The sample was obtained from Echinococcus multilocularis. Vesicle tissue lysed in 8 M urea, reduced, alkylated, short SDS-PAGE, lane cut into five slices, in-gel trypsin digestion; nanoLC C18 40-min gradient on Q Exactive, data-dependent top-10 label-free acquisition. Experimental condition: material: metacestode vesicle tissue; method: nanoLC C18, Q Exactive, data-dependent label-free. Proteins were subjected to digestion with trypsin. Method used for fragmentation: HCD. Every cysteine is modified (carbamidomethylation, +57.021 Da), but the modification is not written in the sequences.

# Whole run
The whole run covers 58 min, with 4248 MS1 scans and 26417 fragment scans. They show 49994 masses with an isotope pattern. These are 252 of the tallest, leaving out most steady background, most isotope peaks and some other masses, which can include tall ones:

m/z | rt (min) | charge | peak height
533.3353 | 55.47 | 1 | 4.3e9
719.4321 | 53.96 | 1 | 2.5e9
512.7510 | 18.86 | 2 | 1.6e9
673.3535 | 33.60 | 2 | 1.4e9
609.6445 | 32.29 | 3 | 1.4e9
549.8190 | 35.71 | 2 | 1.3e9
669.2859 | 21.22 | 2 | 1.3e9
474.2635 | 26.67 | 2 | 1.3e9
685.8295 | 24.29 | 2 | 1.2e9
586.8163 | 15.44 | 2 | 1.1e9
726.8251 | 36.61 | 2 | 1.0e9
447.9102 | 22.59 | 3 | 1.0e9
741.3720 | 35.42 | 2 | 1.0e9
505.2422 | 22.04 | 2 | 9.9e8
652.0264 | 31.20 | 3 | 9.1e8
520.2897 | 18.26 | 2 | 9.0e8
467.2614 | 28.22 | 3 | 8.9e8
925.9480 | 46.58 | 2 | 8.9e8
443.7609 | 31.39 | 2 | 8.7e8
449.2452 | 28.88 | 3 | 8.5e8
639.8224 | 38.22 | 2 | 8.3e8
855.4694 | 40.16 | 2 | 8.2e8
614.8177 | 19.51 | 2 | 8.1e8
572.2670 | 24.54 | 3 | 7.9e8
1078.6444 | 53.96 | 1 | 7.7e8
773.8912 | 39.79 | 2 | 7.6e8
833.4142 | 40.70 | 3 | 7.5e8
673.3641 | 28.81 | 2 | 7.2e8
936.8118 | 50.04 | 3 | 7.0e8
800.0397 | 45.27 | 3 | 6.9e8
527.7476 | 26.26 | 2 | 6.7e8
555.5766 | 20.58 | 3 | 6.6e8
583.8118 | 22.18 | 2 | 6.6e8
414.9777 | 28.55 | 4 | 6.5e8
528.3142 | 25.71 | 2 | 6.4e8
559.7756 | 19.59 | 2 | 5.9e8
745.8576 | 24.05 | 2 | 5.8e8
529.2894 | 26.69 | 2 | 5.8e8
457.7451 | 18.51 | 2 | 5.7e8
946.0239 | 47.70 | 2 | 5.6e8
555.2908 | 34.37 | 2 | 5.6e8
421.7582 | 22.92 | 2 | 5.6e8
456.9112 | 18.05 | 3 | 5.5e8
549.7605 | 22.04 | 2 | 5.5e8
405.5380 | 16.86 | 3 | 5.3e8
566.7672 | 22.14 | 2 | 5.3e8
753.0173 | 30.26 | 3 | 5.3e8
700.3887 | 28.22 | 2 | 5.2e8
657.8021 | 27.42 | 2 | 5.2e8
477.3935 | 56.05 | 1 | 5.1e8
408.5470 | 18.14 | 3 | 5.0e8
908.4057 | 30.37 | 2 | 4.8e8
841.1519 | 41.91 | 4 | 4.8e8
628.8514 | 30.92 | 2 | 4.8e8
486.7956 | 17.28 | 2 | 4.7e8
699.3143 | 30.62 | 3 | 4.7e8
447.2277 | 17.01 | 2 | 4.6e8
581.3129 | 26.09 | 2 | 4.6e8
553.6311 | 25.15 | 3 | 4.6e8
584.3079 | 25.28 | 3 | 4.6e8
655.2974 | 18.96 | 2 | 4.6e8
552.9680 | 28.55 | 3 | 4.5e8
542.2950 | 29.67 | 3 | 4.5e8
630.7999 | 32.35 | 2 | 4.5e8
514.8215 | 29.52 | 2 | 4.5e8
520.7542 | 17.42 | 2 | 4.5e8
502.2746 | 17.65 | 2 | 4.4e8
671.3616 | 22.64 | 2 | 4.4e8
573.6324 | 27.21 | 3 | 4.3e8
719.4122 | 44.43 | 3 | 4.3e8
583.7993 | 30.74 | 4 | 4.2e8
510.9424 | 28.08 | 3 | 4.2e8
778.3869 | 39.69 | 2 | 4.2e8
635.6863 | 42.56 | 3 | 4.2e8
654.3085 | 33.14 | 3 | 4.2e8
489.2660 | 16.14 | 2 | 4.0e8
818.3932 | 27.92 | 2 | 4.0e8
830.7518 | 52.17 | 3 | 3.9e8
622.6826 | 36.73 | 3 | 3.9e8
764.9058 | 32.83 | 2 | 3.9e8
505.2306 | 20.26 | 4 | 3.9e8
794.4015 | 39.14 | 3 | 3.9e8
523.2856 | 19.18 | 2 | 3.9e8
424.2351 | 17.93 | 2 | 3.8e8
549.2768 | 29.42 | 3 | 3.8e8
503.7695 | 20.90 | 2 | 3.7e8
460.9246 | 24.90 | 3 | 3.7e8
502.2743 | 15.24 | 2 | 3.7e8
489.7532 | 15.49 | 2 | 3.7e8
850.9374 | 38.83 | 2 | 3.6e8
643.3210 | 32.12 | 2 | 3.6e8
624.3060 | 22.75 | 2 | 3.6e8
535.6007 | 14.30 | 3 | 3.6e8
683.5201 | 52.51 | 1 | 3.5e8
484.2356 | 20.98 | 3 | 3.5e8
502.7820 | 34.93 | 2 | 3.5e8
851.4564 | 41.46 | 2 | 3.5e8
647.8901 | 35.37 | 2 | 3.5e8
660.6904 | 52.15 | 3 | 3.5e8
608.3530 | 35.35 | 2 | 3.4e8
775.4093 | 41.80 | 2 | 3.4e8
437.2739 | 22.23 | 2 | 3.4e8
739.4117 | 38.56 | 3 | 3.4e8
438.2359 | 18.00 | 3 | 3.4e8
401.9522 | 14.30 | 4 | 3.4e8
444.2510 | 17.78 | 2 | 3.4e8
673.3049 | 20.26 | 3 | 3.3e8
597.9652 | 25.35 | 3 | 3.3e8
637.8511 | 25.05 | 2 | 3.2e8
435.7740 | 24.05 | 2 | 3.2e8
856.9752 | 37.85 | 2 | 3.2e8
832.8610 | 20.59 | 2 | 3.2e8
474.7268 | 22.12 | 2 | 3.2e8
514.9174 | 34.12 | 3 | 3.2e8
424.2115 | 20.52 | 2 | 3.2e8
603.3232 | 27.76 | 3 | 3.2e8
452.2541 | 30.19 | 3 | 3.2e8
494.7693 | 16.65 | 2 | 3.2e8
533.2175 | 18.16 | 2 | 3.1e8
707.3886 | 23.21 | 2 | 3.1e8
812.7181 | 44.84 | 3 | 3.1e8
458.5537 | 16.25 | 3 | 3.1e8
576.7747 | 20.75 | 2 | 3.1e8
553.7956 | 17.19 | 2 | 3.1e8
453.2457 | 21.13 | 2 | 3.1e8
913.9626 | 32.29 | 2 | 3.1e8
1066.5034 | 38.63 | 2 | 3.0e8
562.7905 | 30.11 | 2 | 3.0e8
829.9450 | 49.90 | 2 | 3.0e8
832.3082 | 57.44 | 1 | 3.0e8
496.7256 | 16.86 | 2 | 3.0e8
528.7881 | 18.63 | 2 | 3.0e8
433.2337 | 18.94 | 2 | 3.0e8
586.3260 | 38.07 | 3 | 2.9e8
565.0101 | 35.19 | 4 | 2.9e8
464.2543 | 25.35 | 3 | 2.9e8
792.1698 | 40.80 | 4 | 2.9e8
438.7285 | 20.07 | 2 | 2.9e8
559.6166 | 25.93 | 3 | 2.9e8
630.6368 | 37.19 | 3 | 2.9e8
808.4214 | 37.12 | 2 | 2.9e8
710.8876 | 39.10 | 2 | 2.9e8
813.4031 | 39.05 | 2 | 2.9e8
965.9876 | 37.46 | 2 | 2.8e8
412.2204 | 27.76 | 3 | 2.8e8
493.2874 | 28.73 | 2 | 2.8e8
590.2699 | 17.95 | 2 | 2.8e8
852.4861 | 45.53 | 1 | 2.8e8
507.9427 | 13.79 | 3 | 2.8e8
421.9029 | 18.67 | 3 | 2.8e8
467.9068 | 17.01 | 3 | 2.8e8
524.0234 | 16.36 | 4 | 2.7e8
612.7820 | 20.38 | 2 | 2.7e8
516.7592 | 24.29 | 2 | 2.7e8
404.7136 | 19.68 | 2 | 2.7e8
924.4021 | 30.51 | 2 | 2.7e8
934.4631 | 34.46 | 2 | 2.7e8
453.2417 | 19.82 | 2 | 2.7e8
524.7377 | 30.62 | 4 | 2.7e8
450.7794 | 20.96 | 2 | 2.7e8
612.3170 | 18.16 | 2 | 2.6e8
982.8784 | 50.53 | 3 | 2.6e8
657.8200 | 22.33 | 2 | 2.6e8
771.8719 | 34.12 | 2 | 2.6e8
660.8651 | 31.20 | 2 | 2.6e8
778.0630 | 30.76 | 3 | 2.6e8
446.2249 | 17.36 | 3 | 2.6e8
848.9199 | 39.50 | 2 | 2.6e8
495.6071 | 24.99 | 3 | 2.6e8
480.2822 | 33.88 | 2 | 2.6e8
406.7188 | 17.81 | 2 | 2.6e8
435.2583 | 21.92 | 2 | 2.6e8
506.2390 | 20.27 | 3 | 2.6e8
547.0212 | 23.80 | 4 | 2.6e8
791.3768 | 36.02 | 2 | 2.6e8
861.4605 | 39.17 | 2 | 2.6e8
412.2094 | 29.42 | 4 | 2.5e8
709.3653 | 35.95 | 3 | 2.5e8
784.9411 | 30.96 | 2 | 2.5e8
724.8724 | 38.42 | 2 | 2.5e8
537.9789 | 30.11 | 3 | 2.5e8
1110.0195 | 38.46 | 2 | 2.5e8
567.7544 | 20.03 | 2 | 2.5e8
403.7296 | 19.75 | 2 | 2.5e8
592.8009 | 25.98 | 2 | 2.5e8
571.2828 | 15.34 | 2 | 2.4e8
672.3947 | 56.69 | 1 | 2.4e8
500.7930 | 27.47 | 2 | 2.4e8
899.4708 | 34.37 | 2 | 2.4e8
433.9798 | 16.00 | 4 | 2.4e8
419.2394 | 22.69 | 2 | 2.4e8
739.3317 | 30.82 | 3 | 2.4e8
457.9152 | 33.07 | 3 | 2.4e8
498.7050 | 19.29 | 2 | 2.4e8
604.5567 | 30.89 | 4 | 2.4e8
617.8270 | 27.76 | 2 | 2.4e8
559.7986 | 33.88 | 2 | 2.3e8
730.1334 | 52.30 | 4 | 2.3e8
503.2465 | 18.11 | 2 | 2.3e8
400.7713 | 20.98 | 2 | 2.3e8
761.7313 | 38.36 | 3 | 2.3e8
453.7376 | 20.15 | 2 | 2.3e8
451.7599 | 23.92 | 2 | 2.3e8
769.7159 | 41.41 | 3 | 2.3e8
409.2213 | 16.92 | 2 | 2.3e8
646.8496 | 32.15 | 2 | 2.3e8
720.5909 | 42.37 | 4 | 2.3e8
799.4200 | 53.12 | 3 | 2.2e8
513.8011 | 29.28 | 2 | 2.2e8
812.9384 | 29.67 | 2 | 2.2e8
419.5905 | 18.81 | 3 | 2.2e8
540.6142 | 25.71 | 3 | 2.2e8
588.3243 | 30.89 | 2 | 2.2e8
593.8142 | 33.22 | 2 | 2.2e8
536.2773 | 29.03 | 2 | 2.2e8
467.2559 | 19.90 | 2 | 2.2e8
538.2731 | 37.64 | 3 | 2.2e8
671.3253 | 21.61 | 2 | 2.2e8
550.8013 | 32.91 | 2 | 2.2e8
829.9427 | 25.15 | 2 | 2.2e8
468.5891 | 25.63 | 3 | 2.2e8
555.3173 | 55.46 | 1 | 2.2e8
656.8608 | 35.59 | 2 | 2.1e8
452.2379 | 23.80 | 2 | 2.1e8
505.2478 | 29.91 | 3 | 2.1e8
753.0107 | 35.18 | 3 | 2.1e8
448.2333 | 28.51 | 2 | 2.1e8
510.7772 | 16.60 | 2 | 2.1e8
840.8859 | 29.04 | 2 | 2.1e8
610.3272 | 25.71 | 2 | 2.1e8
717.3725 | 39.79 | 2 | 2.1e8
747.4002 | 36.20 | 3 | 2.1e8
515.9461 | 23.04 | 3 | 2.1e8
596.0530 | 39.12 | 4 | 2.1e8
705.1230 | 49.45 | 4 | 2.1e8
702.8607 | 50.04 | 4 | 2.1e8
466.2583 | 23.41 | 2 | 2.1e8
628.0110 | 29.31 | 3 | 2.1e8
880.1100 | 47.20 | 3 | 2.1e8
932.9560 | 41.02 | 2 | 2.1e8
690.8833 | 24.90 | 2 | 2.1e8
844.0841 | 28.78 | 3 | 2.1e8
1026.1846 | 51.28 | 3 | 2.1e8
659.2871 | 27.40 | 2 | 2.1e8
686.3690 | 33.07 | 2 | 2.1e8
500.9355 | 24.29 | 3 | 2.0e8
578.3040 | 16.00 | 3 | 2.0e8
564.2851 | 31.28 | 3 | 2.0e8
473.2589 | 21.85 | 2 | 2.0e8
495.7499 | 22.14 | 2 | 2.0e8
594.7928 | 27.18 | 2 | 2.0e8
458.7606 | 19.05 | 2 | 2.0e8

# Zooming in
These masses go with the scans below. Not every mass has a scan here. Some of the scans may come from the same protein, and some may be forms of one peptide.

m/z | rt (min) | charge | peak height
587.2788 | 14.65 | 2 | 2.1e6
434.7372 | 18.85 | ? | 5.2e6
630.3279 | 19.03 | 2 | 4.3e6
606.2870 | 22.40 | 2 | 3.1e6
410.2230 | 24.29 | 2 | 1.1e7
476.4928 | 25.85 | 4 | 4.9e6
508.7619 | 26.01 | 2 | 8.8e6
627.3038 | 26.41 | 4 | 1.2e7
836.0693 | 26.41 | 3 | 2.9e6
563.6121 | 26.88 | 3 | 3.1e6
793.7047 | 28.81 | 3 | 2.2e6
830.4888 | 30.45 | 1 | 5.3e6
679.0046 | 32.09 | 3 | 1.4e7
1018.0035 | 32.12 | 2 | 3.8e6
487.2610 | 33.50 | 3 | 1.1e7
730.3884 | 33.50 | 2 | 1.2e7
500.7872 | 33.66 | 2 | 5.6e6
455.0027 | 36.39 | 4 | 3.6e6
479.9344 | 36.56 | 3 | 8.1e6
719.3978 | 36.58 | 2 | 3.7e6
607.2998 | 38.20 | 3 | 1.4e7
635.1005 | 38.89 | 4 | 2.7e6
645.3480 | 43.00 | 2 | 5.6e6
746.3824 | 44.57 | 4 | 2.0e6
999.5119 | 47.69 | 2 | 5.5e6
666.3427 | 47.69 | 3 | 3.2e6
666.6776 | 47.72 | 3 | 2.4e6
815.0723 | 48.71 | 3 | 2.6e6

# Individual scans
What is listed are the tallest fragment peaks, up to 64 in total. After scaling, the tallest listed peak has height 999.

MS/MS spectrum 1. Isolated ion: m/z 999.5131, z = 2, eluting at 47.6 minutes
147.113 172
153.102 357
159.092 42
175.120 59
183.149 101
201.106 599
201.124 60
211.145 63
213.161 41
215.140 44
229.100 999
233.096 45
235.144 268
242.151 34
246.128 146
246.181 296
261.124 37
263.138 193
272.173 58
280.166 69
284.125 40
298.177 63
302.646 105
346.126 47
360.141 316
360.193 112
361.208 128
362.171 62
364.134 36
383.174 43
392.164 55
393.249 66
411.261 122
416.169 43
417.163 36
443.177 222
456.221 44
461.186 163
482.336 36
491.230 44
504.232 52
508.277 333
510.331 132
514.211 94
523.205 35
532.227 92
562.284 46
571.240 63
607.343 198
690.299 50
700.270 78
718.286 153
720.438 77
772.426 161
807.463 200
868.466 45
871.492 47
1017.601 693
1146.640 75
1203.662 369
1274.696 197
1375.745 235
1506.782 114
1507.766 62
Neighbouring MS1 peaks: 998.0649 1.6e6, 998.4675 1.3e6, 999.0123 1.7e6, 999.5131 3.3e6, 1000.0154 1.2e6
Identified fragments: 147.113 [y1] | 183.149 [internal PI-CO] | 201.106 [internal PM-CO] | 201.124 [internal IS] | 211.145 [internal PI] | 213.161 [internal LV] | 229.100 [internal PM] | 233.096 [internal MT] | 235.144 [a2] | 246.181 [y2] | 261.124 [internal YP] | 263.138 [b2] | 280.166 [internal PIS-H2O] | 284.125 [internal GEP] | 298.177 [internal PIS] | 346.126 [internal MMT-H2O] | 360.141 [internal PMM] | 360.193 [b3] | 361.208 [y3] | 362.171 [internal VFD] | 364.134 [internal MMT] | 392.164 [internal YPM] | 411.261 [internal PISL] | 461.186 [internal PMMT] | 491.230 [b4] | 508.277 [y4] | 510.331 [internal PISLV] | 523.205 [internal YPMM] | 532.227 [internal PMMTA] | 607.343 [y5] | 720.438 [y6] | 807.463 [y7] | 1017.601 [y9] | 1146.640 [y10] | 1203.662 [y11] | 1274.696 [y12] | 1375.745 [y13] | 1506.782 [y14]
Assignment: VYPMMTAGEPISLVFDVK picked at isotope +1 (confident, 99%)
Protein: Glycoside hydrolase subgroup catalytic core (EmuJ_000059500, A0A087VXG1)

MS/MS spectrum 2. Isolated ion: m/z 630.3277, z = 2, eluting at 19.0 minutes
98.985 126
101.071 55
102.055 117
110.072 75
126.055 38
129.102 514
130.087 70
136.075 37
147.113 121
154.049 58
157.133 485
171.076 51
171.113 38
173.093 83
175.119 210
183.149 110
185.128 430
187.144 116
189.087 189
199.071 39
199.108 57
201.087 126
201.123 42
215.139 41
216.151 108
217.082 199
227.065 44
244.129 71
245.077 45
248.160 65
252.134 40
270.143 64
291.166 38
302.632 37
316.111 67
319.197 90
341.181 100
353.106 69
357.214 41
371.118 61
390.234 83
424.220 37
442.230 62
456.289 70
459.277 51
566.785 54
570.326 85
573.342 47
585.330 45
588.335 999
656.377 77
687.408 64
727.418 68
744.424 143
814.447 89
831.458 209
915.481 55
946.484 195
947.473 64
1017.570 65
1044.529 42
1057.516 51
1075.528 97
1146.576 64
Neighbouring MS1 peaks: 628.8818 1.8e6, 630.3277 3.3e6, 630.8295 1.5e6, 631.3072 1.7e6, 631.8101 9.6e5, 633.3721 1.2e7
Identified fragments: 102.055 [immonium E] | 129.102 [y1-H2O] | 130.087 [y1-NH3] | 147.113 [y1] | 157.133 [a2] | 171.113 [internal PT-CO] | 173.093 [internal TA] | 185.128 [b2] | 199.108 [internal PT] | 201.087 [internal AE] | 217.082 [internal ED-CO] | 227.065 [internal ED-H2O] | 244.129 [internal SGV] | 245.077 [internal ED] | 248.160 [y2] | 252.134 [internal PTA-H2O] | 270.143 [internal PTA] | 316.111 [internal AED] | 319.197 [y3] | 341.181 [internal SGVP] | 390.234 [y4] | 442.230 [internal PTAAT] | 570.326 [y6-H2O] | 588.335 [y6] | 687.408 [y7] | 744.424 [y8] | 831.458 [y9] | 946.484 [y10] | 1057.516 [y11-H2O] | 1075.528 [y11]
Assignment: LAEDSGVPTAATK (confident, 99%)
Protein: Expressed conserved protein (EmuJ_001100300, A0A068YEP8)

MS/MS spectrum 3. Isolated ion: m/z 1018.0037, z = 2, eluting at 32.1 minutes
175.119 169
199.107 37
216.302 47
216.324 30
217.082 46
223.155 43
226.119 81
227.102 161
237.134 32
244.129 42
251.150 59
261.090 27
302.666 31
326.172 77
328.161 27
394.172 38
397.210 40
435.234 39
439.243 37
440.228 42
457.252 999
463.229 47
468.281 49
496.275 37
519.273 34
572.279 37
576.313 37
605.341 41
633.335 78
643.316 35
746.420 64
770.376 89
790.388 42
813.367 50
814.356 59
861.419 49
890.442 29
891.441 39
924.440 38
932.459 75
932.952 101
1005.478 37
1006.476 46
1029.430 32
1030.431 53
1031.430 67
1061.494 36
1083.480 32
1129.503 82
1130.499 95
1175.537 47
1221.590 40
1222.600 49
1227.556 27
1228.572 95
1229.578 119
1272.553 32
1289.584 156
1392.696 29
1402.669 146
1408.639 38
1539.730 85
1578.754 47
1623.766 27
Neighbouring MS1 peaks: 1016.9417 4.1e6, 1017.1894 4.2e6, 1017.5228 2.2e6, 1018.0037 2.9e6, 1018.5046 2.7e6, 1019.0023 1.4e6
Identified fragments: 175.119 [y1] | 199.107 [internal PE-CO] | 223.155 [internal HL-CO] | 226.119 [internal PQ] | 227.102 [internal PE] | 237.134 [internal VH] | 251.150 [internal HL] | 326.172 [internal PEV] | 397.210 [b4] | 439.243 [y4-H2O] | 440.228 [y4-NH3] | 457.252 [y4] | 463.229 [internal PEVH] | 468.281 [a5] | 496.275 [b5] | 572.279 [y5] | 576.313 [internal PEVHL] | 605.341 [a6] | 633.335 [b6] | 643.316 [y6] | 746.420 [b7] | 770.376 [y14 2+] | 790.388 [y7] | 861.419 [y8] | 924.440 [y17-NH3 2+] | 932.459 [y9] | 932.952 [y17 2+] | 1061.494 [y10] | 1175.537 [y11] | 1272.553 [y12-NH3] | 1289.584 [y12] | 1392.696 [b13] | 1402.669 [y13] | 1539.730 [y14] | 1578.754 [b15]
Assignment: GLPEVHLNNEAAFADPQGR (confident, 99%)
Protein: Glycoside hydrolase subgroup catalytic core (EmuJ_000059500, A0A087VXG1)

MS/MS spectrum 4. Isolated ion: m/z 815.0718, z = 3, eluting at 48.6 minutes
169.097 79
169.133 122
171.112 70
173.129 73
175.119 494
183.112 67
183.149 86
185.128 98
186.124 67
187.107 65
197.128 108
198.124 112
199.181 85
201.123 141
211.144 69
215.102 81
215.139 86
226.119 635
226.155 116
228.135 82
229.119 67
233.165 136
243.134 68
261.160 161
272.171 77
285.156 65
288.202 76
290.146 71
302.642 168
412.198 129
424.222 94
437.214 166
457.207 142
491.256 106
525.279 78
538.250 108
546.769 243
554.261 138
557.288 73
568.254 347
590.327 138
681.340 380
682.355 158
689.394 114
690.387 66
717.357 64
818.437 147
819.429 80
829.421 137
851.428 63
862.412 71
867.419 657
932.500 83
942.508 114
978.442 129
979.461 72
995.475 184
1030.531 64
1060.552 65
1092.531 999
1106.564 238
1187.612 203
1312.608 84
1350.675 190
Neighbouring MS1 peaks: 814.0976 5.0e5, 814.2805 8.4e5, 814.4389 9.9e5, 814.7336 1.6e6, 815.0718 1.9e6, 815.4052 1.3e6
Identified fragments: 173.129 [internal LS-CO] | 175.119 [y1] | 183.112 [internal LS-H2O] | 198.124 [internal PQ-CO] | 201.123 [internal LS] | 226.119 [internal PQ] | 226.155 [b2] | 233.165 [internal FL-CO] | 261.160 [internal FL] | 290.146 [y2] | 412.198 [internal PQW] | 437.214 [y3] | 457.207 [internal PPFD] | 525.279 [internal PQWL] | 538.250 [y8-NH3 2+] | 546.769 [y8 2+] | 554.261 [internal PPPFD] | 557.288 [b10-NH3 2+] | 568.254 [y4] | 681.340 [y5] | 682.355 [b6] | 717.357 [internal PPFDFL] | 829.421 [b7] | 867.419 [y6] | 942.508 [b8] | 978.442 [y7-NH3] | 995.475 [y7] | 1092.531 [y8] | 1187.612 [b11] | 1312.608 [y10] | 1350.675 [b12]
Assignment: KPPPFDFLSTGYPQWLMFDR picked at isotope +1 (confident, 99%)
Protein: NADH ubiquinone oxidoreductase 42 kDa subunit (EmuJ_000345800, A0A068Y1X2)

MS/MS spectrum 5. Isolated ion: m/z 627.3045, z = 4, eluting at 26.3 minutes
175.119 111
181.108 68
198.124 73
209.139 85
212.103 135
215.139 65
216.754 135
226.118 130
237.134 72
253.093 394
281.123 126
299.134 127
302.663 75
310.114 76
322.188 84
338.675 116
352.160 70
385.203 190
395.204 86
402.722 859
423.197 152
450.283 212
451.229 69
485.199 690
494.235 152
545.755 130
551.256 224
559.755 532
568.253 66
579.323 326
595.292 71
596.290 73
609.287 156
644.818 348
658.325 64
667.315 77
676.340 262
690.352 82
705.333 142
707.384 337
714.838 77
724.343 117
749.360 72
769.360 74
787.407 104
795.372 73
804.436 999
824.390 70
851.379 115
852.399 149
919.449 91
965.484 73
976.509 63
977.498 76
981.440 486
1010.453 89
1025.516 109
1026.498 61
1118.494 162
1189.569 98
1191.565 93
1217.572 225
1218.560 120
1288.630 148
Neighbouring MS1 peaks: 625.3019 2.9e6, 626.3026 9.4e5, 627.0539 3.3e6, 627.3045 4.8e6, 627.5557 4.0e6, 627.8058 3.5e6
Identified fragments: 198.124 [internal PQ-CO] | 209.139 [internal HV-CO] | 212.103 [b4 2+] | 226.118 [internal PQ] | 237.134 [internal HV] | 253.093 [b2] | 299.134 [internal PGGS] | 310.114 [b3] | 395.204 [a4] | 402.722 [y6 2+] | 423.197 [b4] | 450.283 [y3] | 451.229 [y7-H2O 2+] | 485.199 [internal PGGSAD] | 494.235 [b5] | 551.256 [b6] | 559.755 [b11 2+] | 568.253 [internal PGFEH] | 579.323 [y4] | 596.290 [y11 2+] | 609.287 [b12 2+] | 644.818 [y12 2+] | 667.315 [internal PGFEHV] | 690.352 [y5-NH3] | 705.333 [b8] | 707.384 [y5] | 714.838 [b15 2+] | 787.407 [y6-NH3] | 804.436 [y6] | 851.379 [b18 2+] | 852.399 [b9] | 981.440 [b10] | 1118.494 [b11] | 1189.569 [a12] | 1191.565 [y11] | 1217.572 [b12] | 1288.630 [y12]
Assignment: HDGLAGPGFEHVPGGSADPQEFRK picked at isotope +1 (confident, 99%)
Protein: Glycoside hydrolase subgroup catalytic core (EmuJ_000059500, A0A087VXG1)

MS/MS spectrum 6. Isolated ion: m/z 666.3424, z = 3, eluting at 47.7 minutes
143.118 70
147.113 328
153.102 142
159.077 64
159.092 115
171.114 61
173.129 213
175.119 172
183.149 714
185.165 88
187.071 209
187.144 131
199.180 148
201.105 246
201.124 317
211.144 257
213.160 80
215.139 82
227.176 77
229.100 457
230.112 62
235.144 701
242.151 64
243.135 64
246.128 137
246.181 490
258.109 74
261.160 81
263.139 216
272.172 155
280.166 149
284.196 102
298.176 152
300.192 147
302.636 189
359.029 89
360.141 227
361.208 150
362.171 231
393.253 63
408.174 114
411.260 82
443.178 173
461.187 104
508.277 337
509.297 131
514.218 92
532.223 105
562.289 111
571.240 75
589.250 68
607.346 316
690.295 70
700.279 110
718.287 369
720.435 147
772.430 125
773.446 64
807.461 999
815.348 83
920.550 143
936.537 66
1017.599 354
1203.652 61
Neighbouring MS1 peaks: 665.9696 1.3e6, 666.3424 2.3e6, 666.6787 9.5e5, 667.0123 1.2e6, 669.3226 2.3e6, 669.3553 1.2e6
Identified fragments: 147.113 [y1] | 230.112 [internal TAG] | 235.144 [a2] | 246.128 [y4-NH3 2+] | 246.181 [y2] | 258.109 [internal AGE] | 263.139 [b2] | 280.166 [internal PIS-H2O] | 298.176 [internal PIS] | 300.192 [internal SLV] | 360.141 [internal PMM] | 361.208 [y3] | 362.171 [internal VFD] | 411.260 [internal PISL] | 461.187 [internal PMMT] | 508.277 [y4] | 532.223 [internal PMMTA] | 589.250 [internal PMMTAG] | 607.346 [y5] | 720.435 [y6] | 807.461 [y7] | 920.550 [y8] | 1017.599 [y9]
Assignment: VYPMMTAGEPISLVFDVK (confident, 99%)
Protein: Glycoside hydrolase subgroup catalytic core (EmuJ_000059500, A0A087VXG1)

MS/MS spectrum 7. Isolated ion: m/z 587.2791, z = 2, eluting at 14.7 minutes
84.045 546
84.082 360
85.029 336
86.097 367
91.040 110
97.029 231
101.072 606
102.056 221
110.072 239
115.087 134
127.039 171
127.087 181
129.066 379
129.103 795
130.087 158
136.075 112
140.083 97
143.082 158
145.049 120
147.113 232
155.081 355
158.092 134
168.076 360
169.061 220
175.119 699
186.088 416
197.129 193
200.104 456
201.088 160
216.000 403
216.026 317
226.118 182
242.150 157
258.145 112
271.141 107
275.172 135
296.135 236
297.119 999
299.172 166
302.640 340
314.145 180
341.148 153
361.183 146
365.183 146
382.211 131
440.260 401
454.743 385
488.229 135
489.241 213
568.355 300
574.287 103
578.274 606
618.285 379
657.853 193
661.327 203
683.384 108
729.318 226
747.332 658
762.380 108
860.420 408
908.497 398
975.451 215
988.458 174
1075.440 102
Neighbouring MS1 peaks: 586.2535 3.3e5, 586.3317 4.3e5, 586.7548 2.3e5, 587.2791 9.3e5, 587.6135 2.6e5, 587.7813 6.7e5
Identified fragments: 84.045 [immonium E-H2O] | 86.097 [immonium L/I] | 101.072 [a1] | 102.056 [immonium E] | 158.092 [a2] | 168.076 [b2-H2O] | 169.061 [b2-NH3] | 175.119 [y1] | 186.088 [b2] | 296.135 [b3-H2O] | 297.119 [b3-NH3] | 299.172 [internal GQI] | 314.145 [b3] | 361.183 [y3] | 489.241 [y4] | 578.274 [precursor-H2O 2+] | 618.285 [y5] | 729.318 [y6-H2O] | 747.332 [y6] | 860.420 [y7] | 988.458 [y8]
Assignment: QGQIEEQADR (confident, 99%)
Protein: Family S9 non peptidase ue S09 family (EmuJ_001095900, A0A068YMB3)

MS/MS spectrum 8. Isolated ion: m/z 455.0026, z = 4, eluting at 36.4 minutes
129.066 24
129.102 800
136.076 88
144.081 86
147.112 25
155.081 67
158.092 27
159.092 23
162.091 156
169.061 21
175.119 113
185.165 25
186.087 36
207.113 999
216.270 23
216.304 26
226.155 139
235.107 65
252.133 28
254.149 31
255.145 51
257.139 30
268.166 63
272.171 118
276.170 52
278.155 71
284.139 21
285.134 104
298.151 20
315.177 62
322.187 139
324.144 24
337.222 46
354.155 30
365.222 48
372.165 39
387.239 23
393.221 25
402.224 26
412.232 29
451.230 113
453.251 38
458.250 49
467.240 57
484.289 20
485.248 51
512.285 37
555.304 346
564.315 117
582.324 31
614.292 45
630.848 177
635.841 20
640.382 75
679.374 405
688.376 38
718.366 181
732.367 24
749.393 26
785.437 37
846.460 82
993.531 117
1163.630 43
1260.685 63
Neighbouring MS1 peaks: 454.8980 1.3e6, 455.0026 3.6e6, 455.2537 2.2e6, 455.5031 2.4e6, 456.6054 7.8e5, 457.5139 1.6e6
Identified fragments: 136.076 [immonium Y] | 155.081 [internal PG] | 158.092 [y1-NH3] | 159.092 [immonium W] | 175.119 [y1] | 207.113 [a2] | 226.155 [internal PK] | 235.107 [b2] | 252.133 [internal PPG] | 255.145 [y2-NH3] | 268.166 [internal PGI] | 272.171 [y2] | 276.170 [internal FK] | 278.155 [y4 2+] | 284.139 [internal PW] | 453.251 [y11 3+] | 458.250 [y3] | 512.285 [internal PPGIF] | 555.304 [y4] | 582.324 [y9 2+] | 630.848 [y10 2+] | 640.382 [internal PPGIFK] | 679.374 [y11 2+] | 718.366 [y5] | 846.460 [y6] | 993.531 [y7] | 1163.630 [y9] | 1260.685 [y10]
Assignment: SFPKPPGIFKYPWPR (confident, 99%)
Protein: Glycoside hydrolase subgroup catalytic core (EmuJ_000059500, A0A087VXG1)

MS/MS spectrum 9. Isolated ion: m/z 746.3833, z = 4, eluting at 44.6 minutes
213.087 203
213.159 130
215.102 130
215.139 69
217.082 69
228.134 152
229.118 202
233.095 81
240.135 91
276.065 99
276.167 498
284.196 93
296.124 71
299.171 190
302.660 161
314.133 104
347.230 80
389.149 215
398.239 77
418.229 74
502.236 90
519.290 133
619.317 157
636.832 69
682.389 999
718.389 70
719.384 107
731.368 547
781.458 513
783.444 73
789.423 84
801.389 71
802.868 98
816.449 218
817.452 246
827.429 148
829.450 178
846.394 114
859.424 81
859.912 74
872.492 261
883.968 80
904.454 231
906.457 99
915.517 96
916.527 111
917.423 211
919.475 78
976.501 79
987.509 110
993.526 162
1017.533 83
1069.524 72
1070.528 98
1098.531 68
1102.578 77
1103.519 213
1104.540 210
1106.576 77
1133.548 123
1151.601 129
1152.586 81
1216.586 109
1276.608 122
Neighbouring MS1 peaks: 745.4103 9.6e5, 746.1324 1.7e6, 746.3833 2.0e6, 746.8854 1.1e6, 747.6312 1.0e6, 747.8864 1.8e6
Identified fragments: 213.087 [internal PD] | 213.159 [b2] | 215.102 [internal DV] | 217.082 [internal TD] | 229.118 [internal DI] | 276.065 [internal CD] | 276.167 [y2] | 284.196 [internal GLL] | 296.124 [internal PTD-H2O] | 314.133 [internal PTD] | 389.149 [internal LCD] | 502.236 [internal LLCD] | 519.290 [y4] | 682.389 [b6] | 731.368 [y6] | 781.458 [b7] | 802.868 [y13 2+] | 846.394 [y7] | 859.424 [y14 2+] | 917.423 [y8] | 976.501 [b9-NH3] | 993.526 [b9] | 1103.519 [y9] | 1151.601 [b11] | 1216.586 [y10]
Assignment: VLRPTDVPDTGLLCDILWADPDKDTR picked at isotope +1 (confident, 99%)
Protein: Serine/threonine-protein phosphatase (EmuJ_000522800, A0A068Y706)

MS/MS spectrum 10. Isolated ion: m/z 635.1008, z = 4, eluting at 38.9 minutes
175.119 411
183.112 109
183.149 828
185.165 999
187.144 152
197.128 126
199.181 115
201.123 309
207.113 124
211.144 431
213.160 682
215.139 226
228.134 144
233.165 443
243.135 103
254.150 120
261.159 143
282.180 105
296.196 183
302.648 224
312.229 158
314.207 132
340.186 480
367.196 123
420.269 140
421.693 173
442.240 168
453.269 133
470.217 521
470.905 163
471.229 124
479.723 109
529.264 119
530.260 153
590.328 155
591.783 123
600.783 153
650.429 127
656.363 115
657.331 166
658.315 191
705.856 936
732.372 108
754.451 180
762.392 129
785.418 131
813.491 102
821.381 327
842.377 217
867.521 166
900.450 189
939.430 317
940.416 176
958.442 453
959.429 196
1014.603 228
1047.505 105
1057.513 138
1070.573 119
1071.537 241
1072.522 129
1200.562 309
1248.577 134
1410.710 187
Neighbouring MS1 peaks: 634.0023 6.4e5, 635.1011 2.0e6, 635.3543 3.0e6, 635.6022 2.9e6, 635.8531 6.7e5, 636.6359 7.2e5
Identified fragments: 282.180 [internal PIA] | 340.186 [internal EPI] | 367.196 [y3] | 453.269 [internal IPIE] | 470.905 [y11 3+] | 479.723 [y7 2+] | 530.260 [y4] | 590.328 [internal PIEIH] | 591.783 [y9-H2O 2+] | 600.783 [y9 2+] | 657.331 [y10 2+] | 658.315 [y5] | 705.856 [y11 2+] | 754.451 [b7] | 762.392 [y12 2+] | 821.381 [y6] | 867.521 [b8] | 958.442 [y7] | 1014.603 [b9] | 1071.537 [y8] | 1200.562 [y9] | 1410.710 [y11]
Assignment: KKEPIASIFIPIEIHYQYGYK (confident, 99%)
Protein: Glycoside hydrolase subgroup catalytic core (EmuJ_000059500, A0A087VXG1)
Another precursor seems to contribute: VIVLTESNFDETISAHK, 3+, precursor 635.00. Ions: 213.160 [b2] | 312.229 [b3] | 442.240 [y4] | 785.418 [y7] | 1047.505 [y9] | 1248.577 [y11]

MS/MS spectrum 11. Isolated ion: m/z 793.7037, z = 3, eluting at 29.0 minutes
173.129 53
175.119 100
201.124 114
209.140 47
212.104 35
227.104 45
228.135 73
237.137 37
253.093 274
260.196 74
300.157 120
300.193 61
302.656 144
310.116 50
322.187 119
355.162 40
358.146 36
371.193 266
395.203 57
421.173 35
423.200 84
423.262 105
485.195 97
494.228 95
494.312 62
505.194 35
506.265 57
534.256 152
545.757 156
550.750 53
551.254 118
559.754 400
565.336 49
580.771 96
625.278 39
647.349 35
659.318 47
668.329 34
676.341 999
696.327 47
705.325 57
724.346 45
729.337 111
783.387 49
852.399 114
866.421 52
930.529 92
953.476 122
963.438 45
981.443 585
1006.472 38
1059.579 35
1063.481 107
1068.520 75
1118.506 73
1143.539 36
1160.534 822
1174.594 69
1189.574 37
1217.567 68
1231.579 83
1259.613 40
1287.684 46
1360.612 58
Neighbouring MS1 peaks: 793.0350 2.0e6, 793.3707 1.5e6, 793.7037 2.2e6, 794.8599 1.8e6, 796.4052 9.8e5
Identified fragments: 175.119 [y1] | 209.140 [internal HV-CO] | 212.104 [b4 2+] | 237.137 [internal HV] | 253.093 [b2] | 310.116 [b3] | 322.187 [y2] | 355.162 [internal PQE] | 395.203 [a4] | 423.200 [b4] | 485.195 [internal PGGSAD] | 494.228 [b5] | 550.750 [b11-H2O 2+] | 551.254 [b6] | 559.754 [b11 2+] | 580.771 [y11 2+] | 659.318 [y5-NH3] | 676.341 [y5] | 705.325 [b8] | 852.399 [b9] | 963.438 [b10-H2O] | 981.443 [b10] | 1006.472 [y9] | 1063.481 [y10] | 1118.506 [b11] | 1160.534 [y11] | 1189.574 [a12] | 1217.567 [b12] | 1259.613 [y12]
Assignment: HDGLAGPGFEHVPGGSADPQEFR picked at isotope +2 (confident, 99%)
Protein: Glycoside hydrolase subgroup catalytic core (EmuJ_000059500, A0A087VXG1)

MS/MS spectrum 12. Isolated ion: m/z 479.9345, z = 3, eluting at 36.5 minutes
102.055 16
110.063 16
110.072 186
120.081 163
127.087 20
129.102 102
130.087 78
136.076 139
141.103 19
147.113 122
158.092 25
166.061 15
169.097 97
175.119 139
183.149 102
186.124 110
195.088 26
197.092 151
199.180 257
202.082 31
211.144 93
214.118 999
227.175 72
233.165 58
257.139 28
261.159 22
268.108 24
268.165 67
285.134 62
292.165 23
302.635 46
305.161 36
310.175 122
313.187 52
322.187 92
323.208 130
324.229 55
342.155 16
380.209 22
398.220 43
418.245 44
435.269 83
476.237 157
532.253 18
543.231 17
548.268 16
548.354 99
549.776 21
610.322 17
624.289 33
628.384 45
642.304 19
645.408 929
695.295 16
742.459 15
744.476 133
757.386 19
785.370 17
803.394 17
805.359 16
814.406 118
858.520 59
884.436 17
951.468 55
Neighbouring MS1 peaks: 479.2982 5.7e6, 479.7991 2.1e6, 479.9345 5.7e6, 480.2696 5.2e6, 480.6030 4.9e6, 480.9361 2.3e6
Identified fragments: 110.072 [immonium H] | 120.081 [immonium F] | 129.102 [y1-H2O] | 130.087 [y1-NH3] | 136.076 [immonium Y] | 147.113 [y1] | 199.180 [a2] | 227.175 [b2] | 292.165 [y2-H2O] | 310.175 [y2] | 342.155 [internal FHG] | 398.220 [internal LFH] | 476.237 [y8 2+] | 549.776 [y9 2+] | 610.322 [y5] | 757.386 [y6] | 814.406 [y7] | 951.468 [y8]
Assignment: LLLFHGFNSVYK (confident, 99%)
Protein: Glycoside hydrolase subgroup catalytic core (EmuJ_000059500, A0A087VXG1)
Another precursor seems to contribute: VNVPILFR, 2+, precursor 479.30. Ions: 175.119 [y1] | 214.118 [b2] | 313.187 [b3] | 322.187 [y2] | 435.269 [y3] | 548.354 [y4] | 645.408 [y5] | 744.476 [y6] | 858.520 [y7]

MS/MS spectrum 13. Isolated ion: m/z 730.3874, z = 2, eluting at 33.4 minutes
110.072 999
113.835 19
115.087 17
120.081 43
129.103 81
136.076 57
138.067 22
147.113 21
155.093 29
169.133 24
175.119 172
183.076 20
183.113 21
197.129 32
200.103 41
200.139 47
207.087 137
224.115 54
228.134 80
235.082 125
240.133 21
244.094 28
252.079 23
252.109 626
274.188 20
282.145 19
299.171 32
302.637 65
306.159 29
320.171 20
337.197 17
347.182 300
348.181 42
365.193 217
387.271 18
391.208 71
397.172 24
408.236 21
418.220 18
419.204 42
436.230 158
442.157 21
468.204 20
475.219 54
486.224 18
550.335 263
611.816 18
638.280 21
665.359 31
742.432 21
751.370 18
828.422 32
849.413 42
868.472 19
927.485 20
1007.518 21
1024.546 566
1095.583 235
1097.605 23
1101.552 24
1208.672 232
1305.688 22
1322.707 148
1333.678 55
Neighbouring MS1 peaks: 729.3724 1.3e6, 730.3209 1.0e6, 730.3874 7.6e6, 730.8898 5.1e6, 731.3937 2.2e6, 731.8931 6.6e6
Identified fragments: 110.072 [immonium H] | 136.076 [immonium Y] | 169.133 [internal PV-CO] | 175.119 [y1] | 197.129 [internal PV] | 200.139 [internal NL-CO] | 224.115 [a2] | 228.134 [internal NL] | 235.082 [b2-NH3] | 252.109 [b2] | 274.188 [y2] | 299.171 [internal NLA] | 337.197 [a3] | 347.182 [b3-H2O] | 365.193 [b3] | 387.271 [y3] | 408.236 [a4] | 418.220 [b4-H2O] | 419.204 [b4-NH3] | 436.230 [b4] | 475.219 [internal PVYD] | 550.335 [y4] | 638.280 [internal PVYDY] | 665.359 [y5] | 751.370 [internal PVYDYL] | 828.422 [y6] | 927.485 [y7] | 1007.518 [y8-NH3] | 1024.546 [y8] | 1095.583 [y9] | 1208.672 [y10] | 1305.688 [y11-NH3] | 1322.707 [y11]
Assignment: HNLAPVYDYLVR (confident, 99%)
Protein: Glycoside hydrolase subgroup catalytic core (EmuJ_000059500, A0A087VXG1)

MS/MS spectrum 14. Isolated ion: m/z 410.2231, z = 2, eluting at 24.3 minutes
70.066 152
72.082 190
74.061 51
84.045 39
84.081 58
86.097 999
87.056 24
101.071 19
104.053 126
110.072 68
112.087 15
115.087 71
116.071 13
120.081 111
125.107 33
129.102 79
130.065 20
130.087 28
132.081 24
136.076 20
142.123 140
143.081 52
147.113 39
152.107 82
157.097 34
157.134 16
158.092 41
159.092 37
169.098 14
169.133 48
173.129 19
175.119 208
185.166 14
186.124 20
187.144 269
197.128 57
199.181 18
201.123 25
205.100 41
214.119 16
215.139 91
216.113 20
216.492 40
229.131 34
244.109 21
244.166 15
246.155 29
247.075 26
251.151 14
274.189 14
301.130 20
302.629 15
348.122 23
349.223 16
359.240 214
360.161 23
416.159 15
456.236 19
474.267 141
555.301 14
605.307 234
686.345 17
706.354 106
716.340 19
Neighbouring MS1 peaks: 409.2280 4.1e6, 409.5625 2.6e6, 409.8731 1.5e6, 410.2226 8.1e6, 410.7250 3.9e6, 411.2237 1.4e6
Identified fragments: 74.061 [immonium T] | 86.097 [immonium L/I] | 104.053 [immonium M] | 112.087 [immonium R-NH3] | 158.092 [y1-NH3] | 175.119 [y1] | 187.144 [a2] | 197.128 [b2-H2O] | 215.139 [b2] | 229.131 [y2-NH3] | 246.155 [y2] | 247.075 [internal MD] | 348.122 [internal TMD] | 359.240 [y3] | 360.161 [internal MDL] | 474.267 [y4] | 605.307 [y5] | 706.354 [y6]
Assignment: LTMDLAR (confident, 99%)
Protein: Glycoside hydrolase subgroup catalytic core (EmuJ_000059500, A0A087VXG1)

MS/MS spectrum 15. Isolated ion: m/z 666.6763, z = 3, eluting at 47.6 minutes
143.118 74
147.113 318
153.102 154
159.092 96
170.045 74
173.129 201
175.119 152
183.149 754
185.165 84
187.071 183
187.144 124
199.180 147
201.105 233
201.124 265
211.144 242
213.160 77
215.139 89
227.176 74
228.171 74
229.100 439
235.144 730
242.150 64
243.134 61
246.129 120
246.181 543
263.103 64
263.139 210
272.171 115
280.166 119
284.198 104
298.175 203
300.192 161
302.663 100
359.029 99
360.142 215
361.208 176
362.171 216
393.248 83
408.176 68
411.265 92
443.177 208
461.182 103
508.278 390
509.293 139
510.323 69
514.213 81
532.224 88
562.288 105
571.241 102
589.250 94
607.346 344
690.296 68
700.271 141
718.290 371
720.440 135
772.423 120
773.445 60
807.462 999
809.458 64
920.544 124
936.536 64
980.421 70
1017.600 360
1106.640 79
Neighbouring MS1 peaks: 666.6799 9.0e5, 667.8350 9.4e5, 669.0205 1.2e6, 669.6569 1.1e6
Identified fragments: 147.113 [y1] | 228.171 [y2-H2O] | 235.144 [a2] | 246.129 [y4-NH3 2+] | 246.181 [y2] | 263.139 [b2] | 280.166 [internal PIS-H2O] | 298.175 [internal PIS] | 300.192 [internal SLV] | 360.142 [internal PMM] | 361.208 [y3] | 362.171 [internal VFD] | 508.278 [y4] | 532.224 [internal PMMTA] | 589.250 [internal PMMTAG] | 607.346 [y5] | 807.462 [y7] | 920.544 [y8] | 980.421 [b9] | 1017.600 [y9]
Assignment: VYPMMTAGEPISLVFDVK picked at isotope +1 (confident, 99%)
Protein: Glycoside hydrolase subgroup catalytic core (EmuJ_000059500, A0A087VXG1)

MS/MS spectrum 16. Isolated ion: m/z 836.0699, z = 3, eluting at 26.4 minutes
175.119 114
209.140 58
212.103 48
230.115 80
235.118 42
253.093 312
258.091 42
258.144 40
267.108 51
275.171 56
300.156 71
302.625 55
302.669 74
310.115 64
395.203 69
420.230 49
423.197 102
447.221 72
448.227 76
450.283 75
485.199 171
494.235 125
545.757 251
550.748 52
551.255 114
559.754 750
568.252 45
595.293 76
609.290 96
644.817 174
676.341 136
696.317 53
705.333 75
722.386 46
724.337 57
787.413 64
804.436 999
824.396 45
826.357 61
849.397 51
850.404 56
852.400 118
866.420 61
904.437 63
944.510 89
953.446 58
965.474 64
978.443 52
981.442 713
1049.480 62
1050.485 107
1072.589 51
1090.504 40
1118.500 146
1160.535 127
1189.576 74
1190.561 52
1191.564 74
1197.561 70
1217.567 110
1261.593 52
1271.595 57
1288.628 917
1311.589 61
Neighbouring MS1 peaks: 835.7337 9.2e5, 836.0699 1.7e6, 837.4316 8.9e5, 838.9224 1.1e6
Identified fragments: 212.103 [b4 2+] | 253.093 [b2] | 267.108 [internal EH] | 310.115 [b3] | 395.203 [a4] | 423.197 [b4] | 450.283 [y3] | 485.199 [internal PGGSAD] | 494.235 [b5] | 550.748 [b11-H2O 2+] | 551.255 [b6] | 559.754 [b11 2+] | 568.252 [internal PGFEH] | 609.290 [b12 2+] | 644.817 [y12 2+] | 705.333 [b8] | 787.413 [y6-NH3] | 804.436 [y6] | 852.400 [b9] | 953.446 [a10] | 981.442 [b10] | 1090.504 [a11] | 1118.500 [b11] | 1189.576 [a12] | 1191.564 [y11] | 1217.567 [b12] | 1271.595 [y12-NH3] | 1288.628 [y12]
Assignment: HDGLAGPGFEHVPGGSADPQEFRK picked at isotope +1 (confident, 99%)
Protein: Glycoside hydrolase subgroup catalytic core (EmuJ_000059500, A0A087VXG1)

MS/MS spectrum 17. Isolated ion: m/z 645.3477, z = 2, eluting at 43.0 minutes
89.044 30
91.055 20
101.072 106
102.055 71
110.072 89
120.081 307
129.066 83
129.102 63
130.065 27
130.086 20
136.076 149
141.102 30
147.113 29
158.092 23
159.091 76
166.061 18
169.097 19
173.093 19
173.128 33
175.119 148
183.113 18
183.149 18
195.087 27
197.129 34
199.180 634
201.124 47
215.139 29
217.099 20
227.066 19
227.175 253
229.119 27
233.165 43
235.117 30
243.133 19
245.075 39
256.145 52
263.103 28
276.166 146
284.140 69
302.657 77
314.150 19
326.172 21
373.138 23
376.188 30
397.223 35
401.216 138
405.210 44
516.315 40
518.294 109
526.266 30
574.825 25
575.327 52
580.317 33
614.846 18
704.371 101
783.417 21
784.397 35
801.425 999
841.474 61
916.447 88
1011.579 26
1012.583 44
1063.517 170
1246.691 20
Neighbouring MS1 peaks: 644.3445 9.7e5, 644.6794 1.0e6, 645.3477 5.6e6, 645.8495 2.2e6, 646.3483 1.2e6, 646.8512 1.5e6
Identified fragments: 102.055 [immonium E] | 120.081 [immonium F] | 158.092 [y1-NH3] | 159.091 [immonium W] | 175.119 [y1] | 199.180 [a2] | 215.139 [internal LE-CO] | 227.175 [b2] | 243.133 [internal LE] | 256.145 [internal PW-CO] | 263.103 [internal FD] | 276.166 [y2] | 284.140 [internal PW] | 376.188 [internal LFD] | 397.223 [internal PWL] | 401.216 [y6 2+] | 405.210 [y3] | 518.294 [y4] | 526.266 [internal PWLE] | 704.371 [y5] | 783.417 [y6-H2O] | 784.397 [y6-NH3] | 801.425 [y6] | 916.447 [y7] | 1063.517 [y8]
Assignment: LLFDPWLETR (confident, 99%)
Protein: NADH ubiquinone oxidoreductase 42 kDa subunit (EmuJ_000345800, A0A068Y1X2)
Another precursor seems to contribute: GAEDIISPHGLPLDLLDR, 3+, precursor 644.35. Ions: 129.066 [b2] | 373.138 [b4] | 516.315 [y4] | 841.474 [y7] | 1011.579 [y9]

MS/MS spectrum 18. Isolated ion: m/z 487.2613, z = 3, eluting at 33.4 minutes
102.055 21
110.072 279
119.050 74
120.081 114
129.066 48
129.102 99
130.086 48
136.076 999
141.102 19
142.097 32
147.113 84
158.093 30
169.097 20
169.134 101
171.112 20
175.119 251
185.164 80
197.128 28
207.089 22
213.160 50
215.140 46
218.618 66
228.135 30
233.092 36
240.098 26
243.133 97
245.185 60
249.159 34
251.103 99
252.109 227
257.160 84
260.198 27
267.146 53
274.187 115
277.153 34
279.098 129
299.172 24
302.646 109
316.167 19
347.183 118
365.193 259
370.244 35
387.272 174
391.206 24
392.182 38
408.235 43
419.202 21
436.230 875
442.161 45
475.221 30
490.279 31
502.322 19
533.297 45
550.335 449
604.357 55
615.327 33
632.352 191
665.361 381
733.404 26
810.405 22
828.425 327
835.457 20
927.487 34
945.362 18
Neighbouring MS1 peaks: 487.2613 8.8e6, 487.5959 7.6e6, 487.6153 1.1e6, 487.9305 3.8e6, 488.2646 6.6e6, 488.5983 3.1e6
The same neutral mass as scan 13, in a different charge state and at about the same time. The peaks in common include that scan's b4, y1, y2, y3, y4, y5, y6 and y7.
Identified fragments: 110.072 [immonium H] | 136.076 [immonium Y] | 141.102 [internal AP-CO] | 158.093 [y1-NH3] | 169.097 [internal AP] | 169.134 [internal PV-CO] | 175.119 [y1] | 185.164 [internal LV-CO] | 197.128 [internal PV] | 213.160 [internal LV] | 218.618 [b4 2+] | 228.135 [internal NL] | 249.159 [internal YL-CO] | 251.103 [internal YD-CO] | 252.109 [b2] | 257.160 [y2-NH3] | 267.146 [b5 2+] | 274.187 [y2] | 277.153 [internal YL] | 279.098 [internal YD] | 299.172 [internal NLA] | 347.183 [b3-H2O] | 365.193 [b3] | 370.244 [y3-NH3] | 387.272 [y3] | 392.182 [internal DYL] | 408.235 [a4] | 419.202 [b4-NH3] | 436.230 [b4] | 442.161 [internal YDY] | 475.221 [internal PVYD] | 550.335 [y4] | 604.357 [a6] | 615.327 [b6-NH3] | 632.352 [b6] | 665.361 [y5] | 828.425 [y6] | 927.487 [y7]
Assignment: HNLAPVYDYLVR (confident, 99%)
Protein: Glycoside hydrolase subgroup catalytic core (EmuJ_000059500, A0A087VXG1)

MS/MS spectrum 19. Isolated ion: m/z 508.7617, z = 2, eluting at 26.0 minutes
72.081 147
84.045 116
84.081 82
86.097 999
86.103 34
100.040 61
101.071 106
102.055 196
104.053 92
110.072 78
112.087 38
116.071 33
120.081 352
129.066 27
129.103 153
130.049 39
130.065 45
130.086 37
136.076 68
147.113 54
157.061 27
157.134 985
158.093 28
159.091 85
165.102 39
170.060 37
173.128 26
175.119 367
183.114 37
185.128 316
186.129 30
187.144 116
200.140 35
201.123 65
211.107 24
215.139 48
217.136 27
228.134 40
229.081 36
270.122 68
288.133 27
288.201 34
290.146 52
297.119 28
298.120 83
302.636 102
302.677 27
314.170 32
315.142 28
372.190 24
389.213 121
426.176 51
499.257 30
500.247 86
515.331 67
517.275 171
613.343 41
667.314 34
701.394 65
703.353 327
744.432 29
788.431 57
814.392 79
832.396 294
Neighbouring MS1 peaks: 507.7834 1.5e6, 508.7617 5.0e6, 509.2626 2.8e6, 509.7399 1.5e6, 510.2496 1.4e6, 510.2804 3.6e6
Identified fragments: 72.081 [immonium V] | 84.045 [immonium E-H2O] | 86.097 [immonium L/I] | 101.071 [immonium Q] | 102.055 [immonium E] | 112.087 [immonium R-NH3] | 157.134 [a2] | 158.093 [y1-NH3] | 159.091 [immonium W] | 175.119 [y1] | 185.128 [b2] | 200.140 [internal QV-CO] | 228.134 [internal QV] | 290.146 [y2] | 314.170 [b3] | 372.190 [y3-NH3] | 389.213 [y3] | 499.257 [y4-H2O] | 500.247 [b4] | 517.275 [y4] | 703.353 [y5] | 814.392 [y6-H2O] | 832.396 [y6]
Assignment: AIEWQVDR (confident, 99%)
Protein: Glycoside hydrolase subgroup catalytic core (EmuJ_000059500, A0A087VXG1)

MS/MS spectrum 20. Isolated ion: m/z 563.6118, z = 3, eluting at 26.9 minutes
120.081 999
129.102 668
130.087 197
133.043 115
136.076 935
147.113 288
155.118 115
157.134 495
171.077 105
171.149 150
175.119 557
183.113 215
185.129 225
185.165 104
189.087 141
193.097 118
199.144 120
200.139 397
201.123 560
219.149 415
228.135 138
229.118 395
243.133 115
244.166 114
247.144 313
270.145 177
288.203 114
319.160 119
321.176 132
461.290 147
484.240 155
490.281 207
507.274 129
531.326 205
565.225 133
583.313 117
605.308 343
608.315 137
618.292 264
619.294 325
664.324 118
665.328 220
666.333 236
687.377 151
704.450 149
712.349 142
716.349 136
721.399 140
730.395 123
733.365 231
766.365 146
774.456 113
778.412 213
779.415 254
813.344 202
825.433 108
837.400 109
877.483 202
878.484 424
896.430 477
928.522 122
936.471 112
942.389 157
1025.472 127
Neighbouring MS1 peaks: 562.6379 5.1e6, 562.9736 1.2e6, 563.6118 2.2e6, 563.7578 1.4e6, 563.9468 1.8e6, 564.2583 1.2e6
Identified fragments: 129.102 [y1-H2O] | 130.087 [y1-NH3] | 136.076 [immonium Y] | 147.113 [y1] | 321.176 [y3] | 484.240 [y4] | 583.313 [y5] | 712.349 [y6] | 825.433 [y7] | 936.471 [y8-NH3]
Assignment: YKDTPMQLEVYSSK (probable, 90%)
Protein: Golgi reassembly stacking protein 2 (EmuJ_000181900, A0A087W0E0)

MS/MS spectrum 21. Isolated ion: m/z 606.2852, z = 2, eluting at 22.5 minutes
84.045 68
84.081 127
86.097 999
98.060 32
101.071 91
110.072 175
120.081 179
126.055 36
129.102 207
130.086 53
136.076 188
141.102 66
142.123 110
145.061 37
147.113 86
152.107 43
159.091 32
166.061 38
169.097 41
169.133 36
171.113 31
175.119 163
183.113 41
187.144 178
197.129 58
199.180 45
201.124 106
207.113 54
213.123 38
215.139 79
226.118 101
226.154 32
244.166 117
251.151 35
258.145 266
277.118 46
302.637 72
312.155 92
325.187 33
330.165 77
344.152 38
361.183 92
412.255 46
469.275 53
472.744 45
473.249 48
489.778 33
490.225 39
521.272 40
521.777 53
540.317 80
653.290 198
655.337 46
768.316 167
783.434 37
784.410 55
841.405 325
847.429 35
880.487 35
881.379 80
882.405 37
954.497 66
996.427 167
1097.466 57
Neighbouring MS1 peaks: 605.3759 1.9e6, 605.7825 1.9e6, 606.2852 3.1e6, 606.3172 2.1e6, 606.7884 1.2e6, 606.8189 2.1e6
Identified fragments: 84.045 [immonium E-H2O] | 86.097 [immonium L/I] | 136.076 [immonium Y] | 175.119 [y1] | 187.144 [a2] | 197.129 [b2-H2O] | 215.139 [b2] | 312.155 [b3-H2O] | 330.165 [b3] | 361.183 [y3] | 490.225 [y4] | 653.290 [y5] | 768.316 [y6] | 996.427 [y8] | 1097.466 [y9]
Assignment: LTDIDYEGER picked at isotope +1 (confident, 99%)
Protein: NADH ubiquinone oxidoreductase 42 kDa subunit (EmuJ_000345800, A0A068Y1X2)

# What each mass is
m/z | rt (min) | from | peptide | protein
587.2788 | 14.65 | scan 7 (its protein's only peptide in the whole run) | QGQIEEQADR | Family S9 non peptidase ue S09 family (A0A068YMB3) (rests on one peptide)
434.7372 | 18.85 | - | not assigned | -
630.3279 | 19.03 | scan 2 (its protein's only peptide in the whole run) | LAEDSGVPTAATK | Expressed conserved protein (A0A068YEP8) (rests on one peptide)
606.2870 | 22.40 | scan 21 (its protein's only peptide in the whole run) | LTDIDYEGER picked at isotope +1 | NADH ubiquinone oxidoreductase 42 kDa subunit (A0A068Y1X2) (rests on one peptide)
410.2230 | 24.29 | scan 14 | LTMDLAR | Glycoside hydrolase subgroup catalytic core (A0A087VXG1)
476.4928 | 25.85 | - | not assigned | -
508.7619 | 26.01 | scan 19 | AIEWQVDR | Glycoside hydrolase subgroup catalytic core (A0A087VXG1)
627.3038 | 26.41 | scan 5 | HDGLAGPGFEHVPGGSADPQEFRK picked at isotope +1 | Glycoside hydrolase subgroup catalytic core (A0A087VXG1)
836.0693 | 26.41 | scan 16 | HDGLAGPGFEHVPGGSADPQEFRK picked at isotope +1 | Glycoside hydrolase subgroup catalytic core (A0A087VXG1)
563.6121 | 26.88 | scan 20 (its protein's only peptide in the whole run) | YKDTPMQLEVYSSK | Golgi reassembly stacking protein 2 (A0A087W0E0) (rests on one peptide)
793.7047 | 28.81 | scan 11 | HDGLAGPGFEHVPGGSADPQEFR picked at isotope +2 | Glycoside hydrolase subgroup catalytic core (A0A087VXG1)
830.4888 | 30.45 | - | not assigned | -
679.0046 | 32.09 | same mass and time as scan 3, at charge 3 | GLPEVHLNNEAAFADPQGR | Glycoside hydrolase subgroup catalytic core (A0A087VXG1)
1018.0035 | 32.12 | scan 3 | GLPEVHLNNEAAFADPQGR | Glycoside hydrolase subgroup catalytic core (A0A087VXG1)
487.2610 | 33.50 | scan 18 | HNLAPVYDYLVR | Glycoside hydrolase subgroup catalytic core (A0A087VXG1)
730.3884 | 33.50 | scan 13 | HNLAPVYDYLVR | Glycoside hydrolase subgroup catalytic core (A0A087VXG1)
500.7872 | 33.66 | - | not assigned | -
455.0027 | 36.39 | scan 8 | SFPKPPGIFKYPWPR | Glycoside hydrolase subgroup catalytic core (A0A087VXG1)
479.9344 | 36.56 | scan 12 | LLLFHGFNSVYK | Glycoside hydrolase subgroup catalytic core (A0A087VXG1)
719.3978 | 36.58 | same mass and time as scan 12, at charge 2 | LLLFHGFNSVYK | Glycoside hydrolase subgroup catalytic core (A0A087VXG1)
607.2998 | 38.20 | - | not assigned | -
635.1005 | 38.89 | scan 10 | KKEPIASIFIPIEIHYQYGYK | Glycoside hydrolase subgroup catalytic core (A0A087VXG1)
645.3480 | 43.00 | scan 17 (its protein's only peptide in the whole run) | LLFDPWLETR | NADH ubiquinone oxidoreductase 42 kDa subunit (A0A068Y1X2) (rests on one peptide)
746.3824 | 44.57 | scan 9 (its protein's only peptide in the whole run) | VLRPTDVPDTGLLCDILWADPDKDTR picked at isotope +1 | Serine/threonine-protein phosphatase (A0A068Y706) (rests on one peptide)
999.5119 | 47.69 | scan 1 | VYPMMTAGEPISLVFDVK picked at isotope +1 | Glycoside hydrolase subgroup catalytic core (A0A087VXG1)
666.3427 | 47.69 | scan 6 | VYPMMTAGEPISLVFDVK | Glycoside hydrolase subgroup catalytic core (A0A087VXG1)
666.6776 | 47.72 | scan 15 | VYPMMTAGEPISLVFDVK picked at isotope +1 | Glycoside hydrolase subgroup catalytic core (A0A087VXG1)
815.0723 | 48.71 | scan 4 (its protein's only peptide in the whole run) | KPPPFDFLSTGYPQWLMFDR picked at isotope +1 | NADH ubiquinone oxidoreductase 42 kDa subunit (A0A068Y1X2) (rests on one peptide)

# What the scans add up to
- Scans 1, 3, 5, 6, 8, 10, 11, 12, 13, 14, 15, 16, 18 and 19: 10 peptides of Glycoside hydrolase subgroup catalytic core (EmuJ_000059500, A0A087VXG1). These scans cover residues 22-52, 102-109, 143-157, 237-248, 274-297, 410-427 and 440-467 of its 509 residues.
- Scans 4, 17 and 21: 3 peptides of NADH ubiquinone oxidoreductase 42 kDa subunit (EmuJ_000345800, A0A068Y1X2). These scans cover residues 38-57, 298-307 and 394-403 of its 417 residues.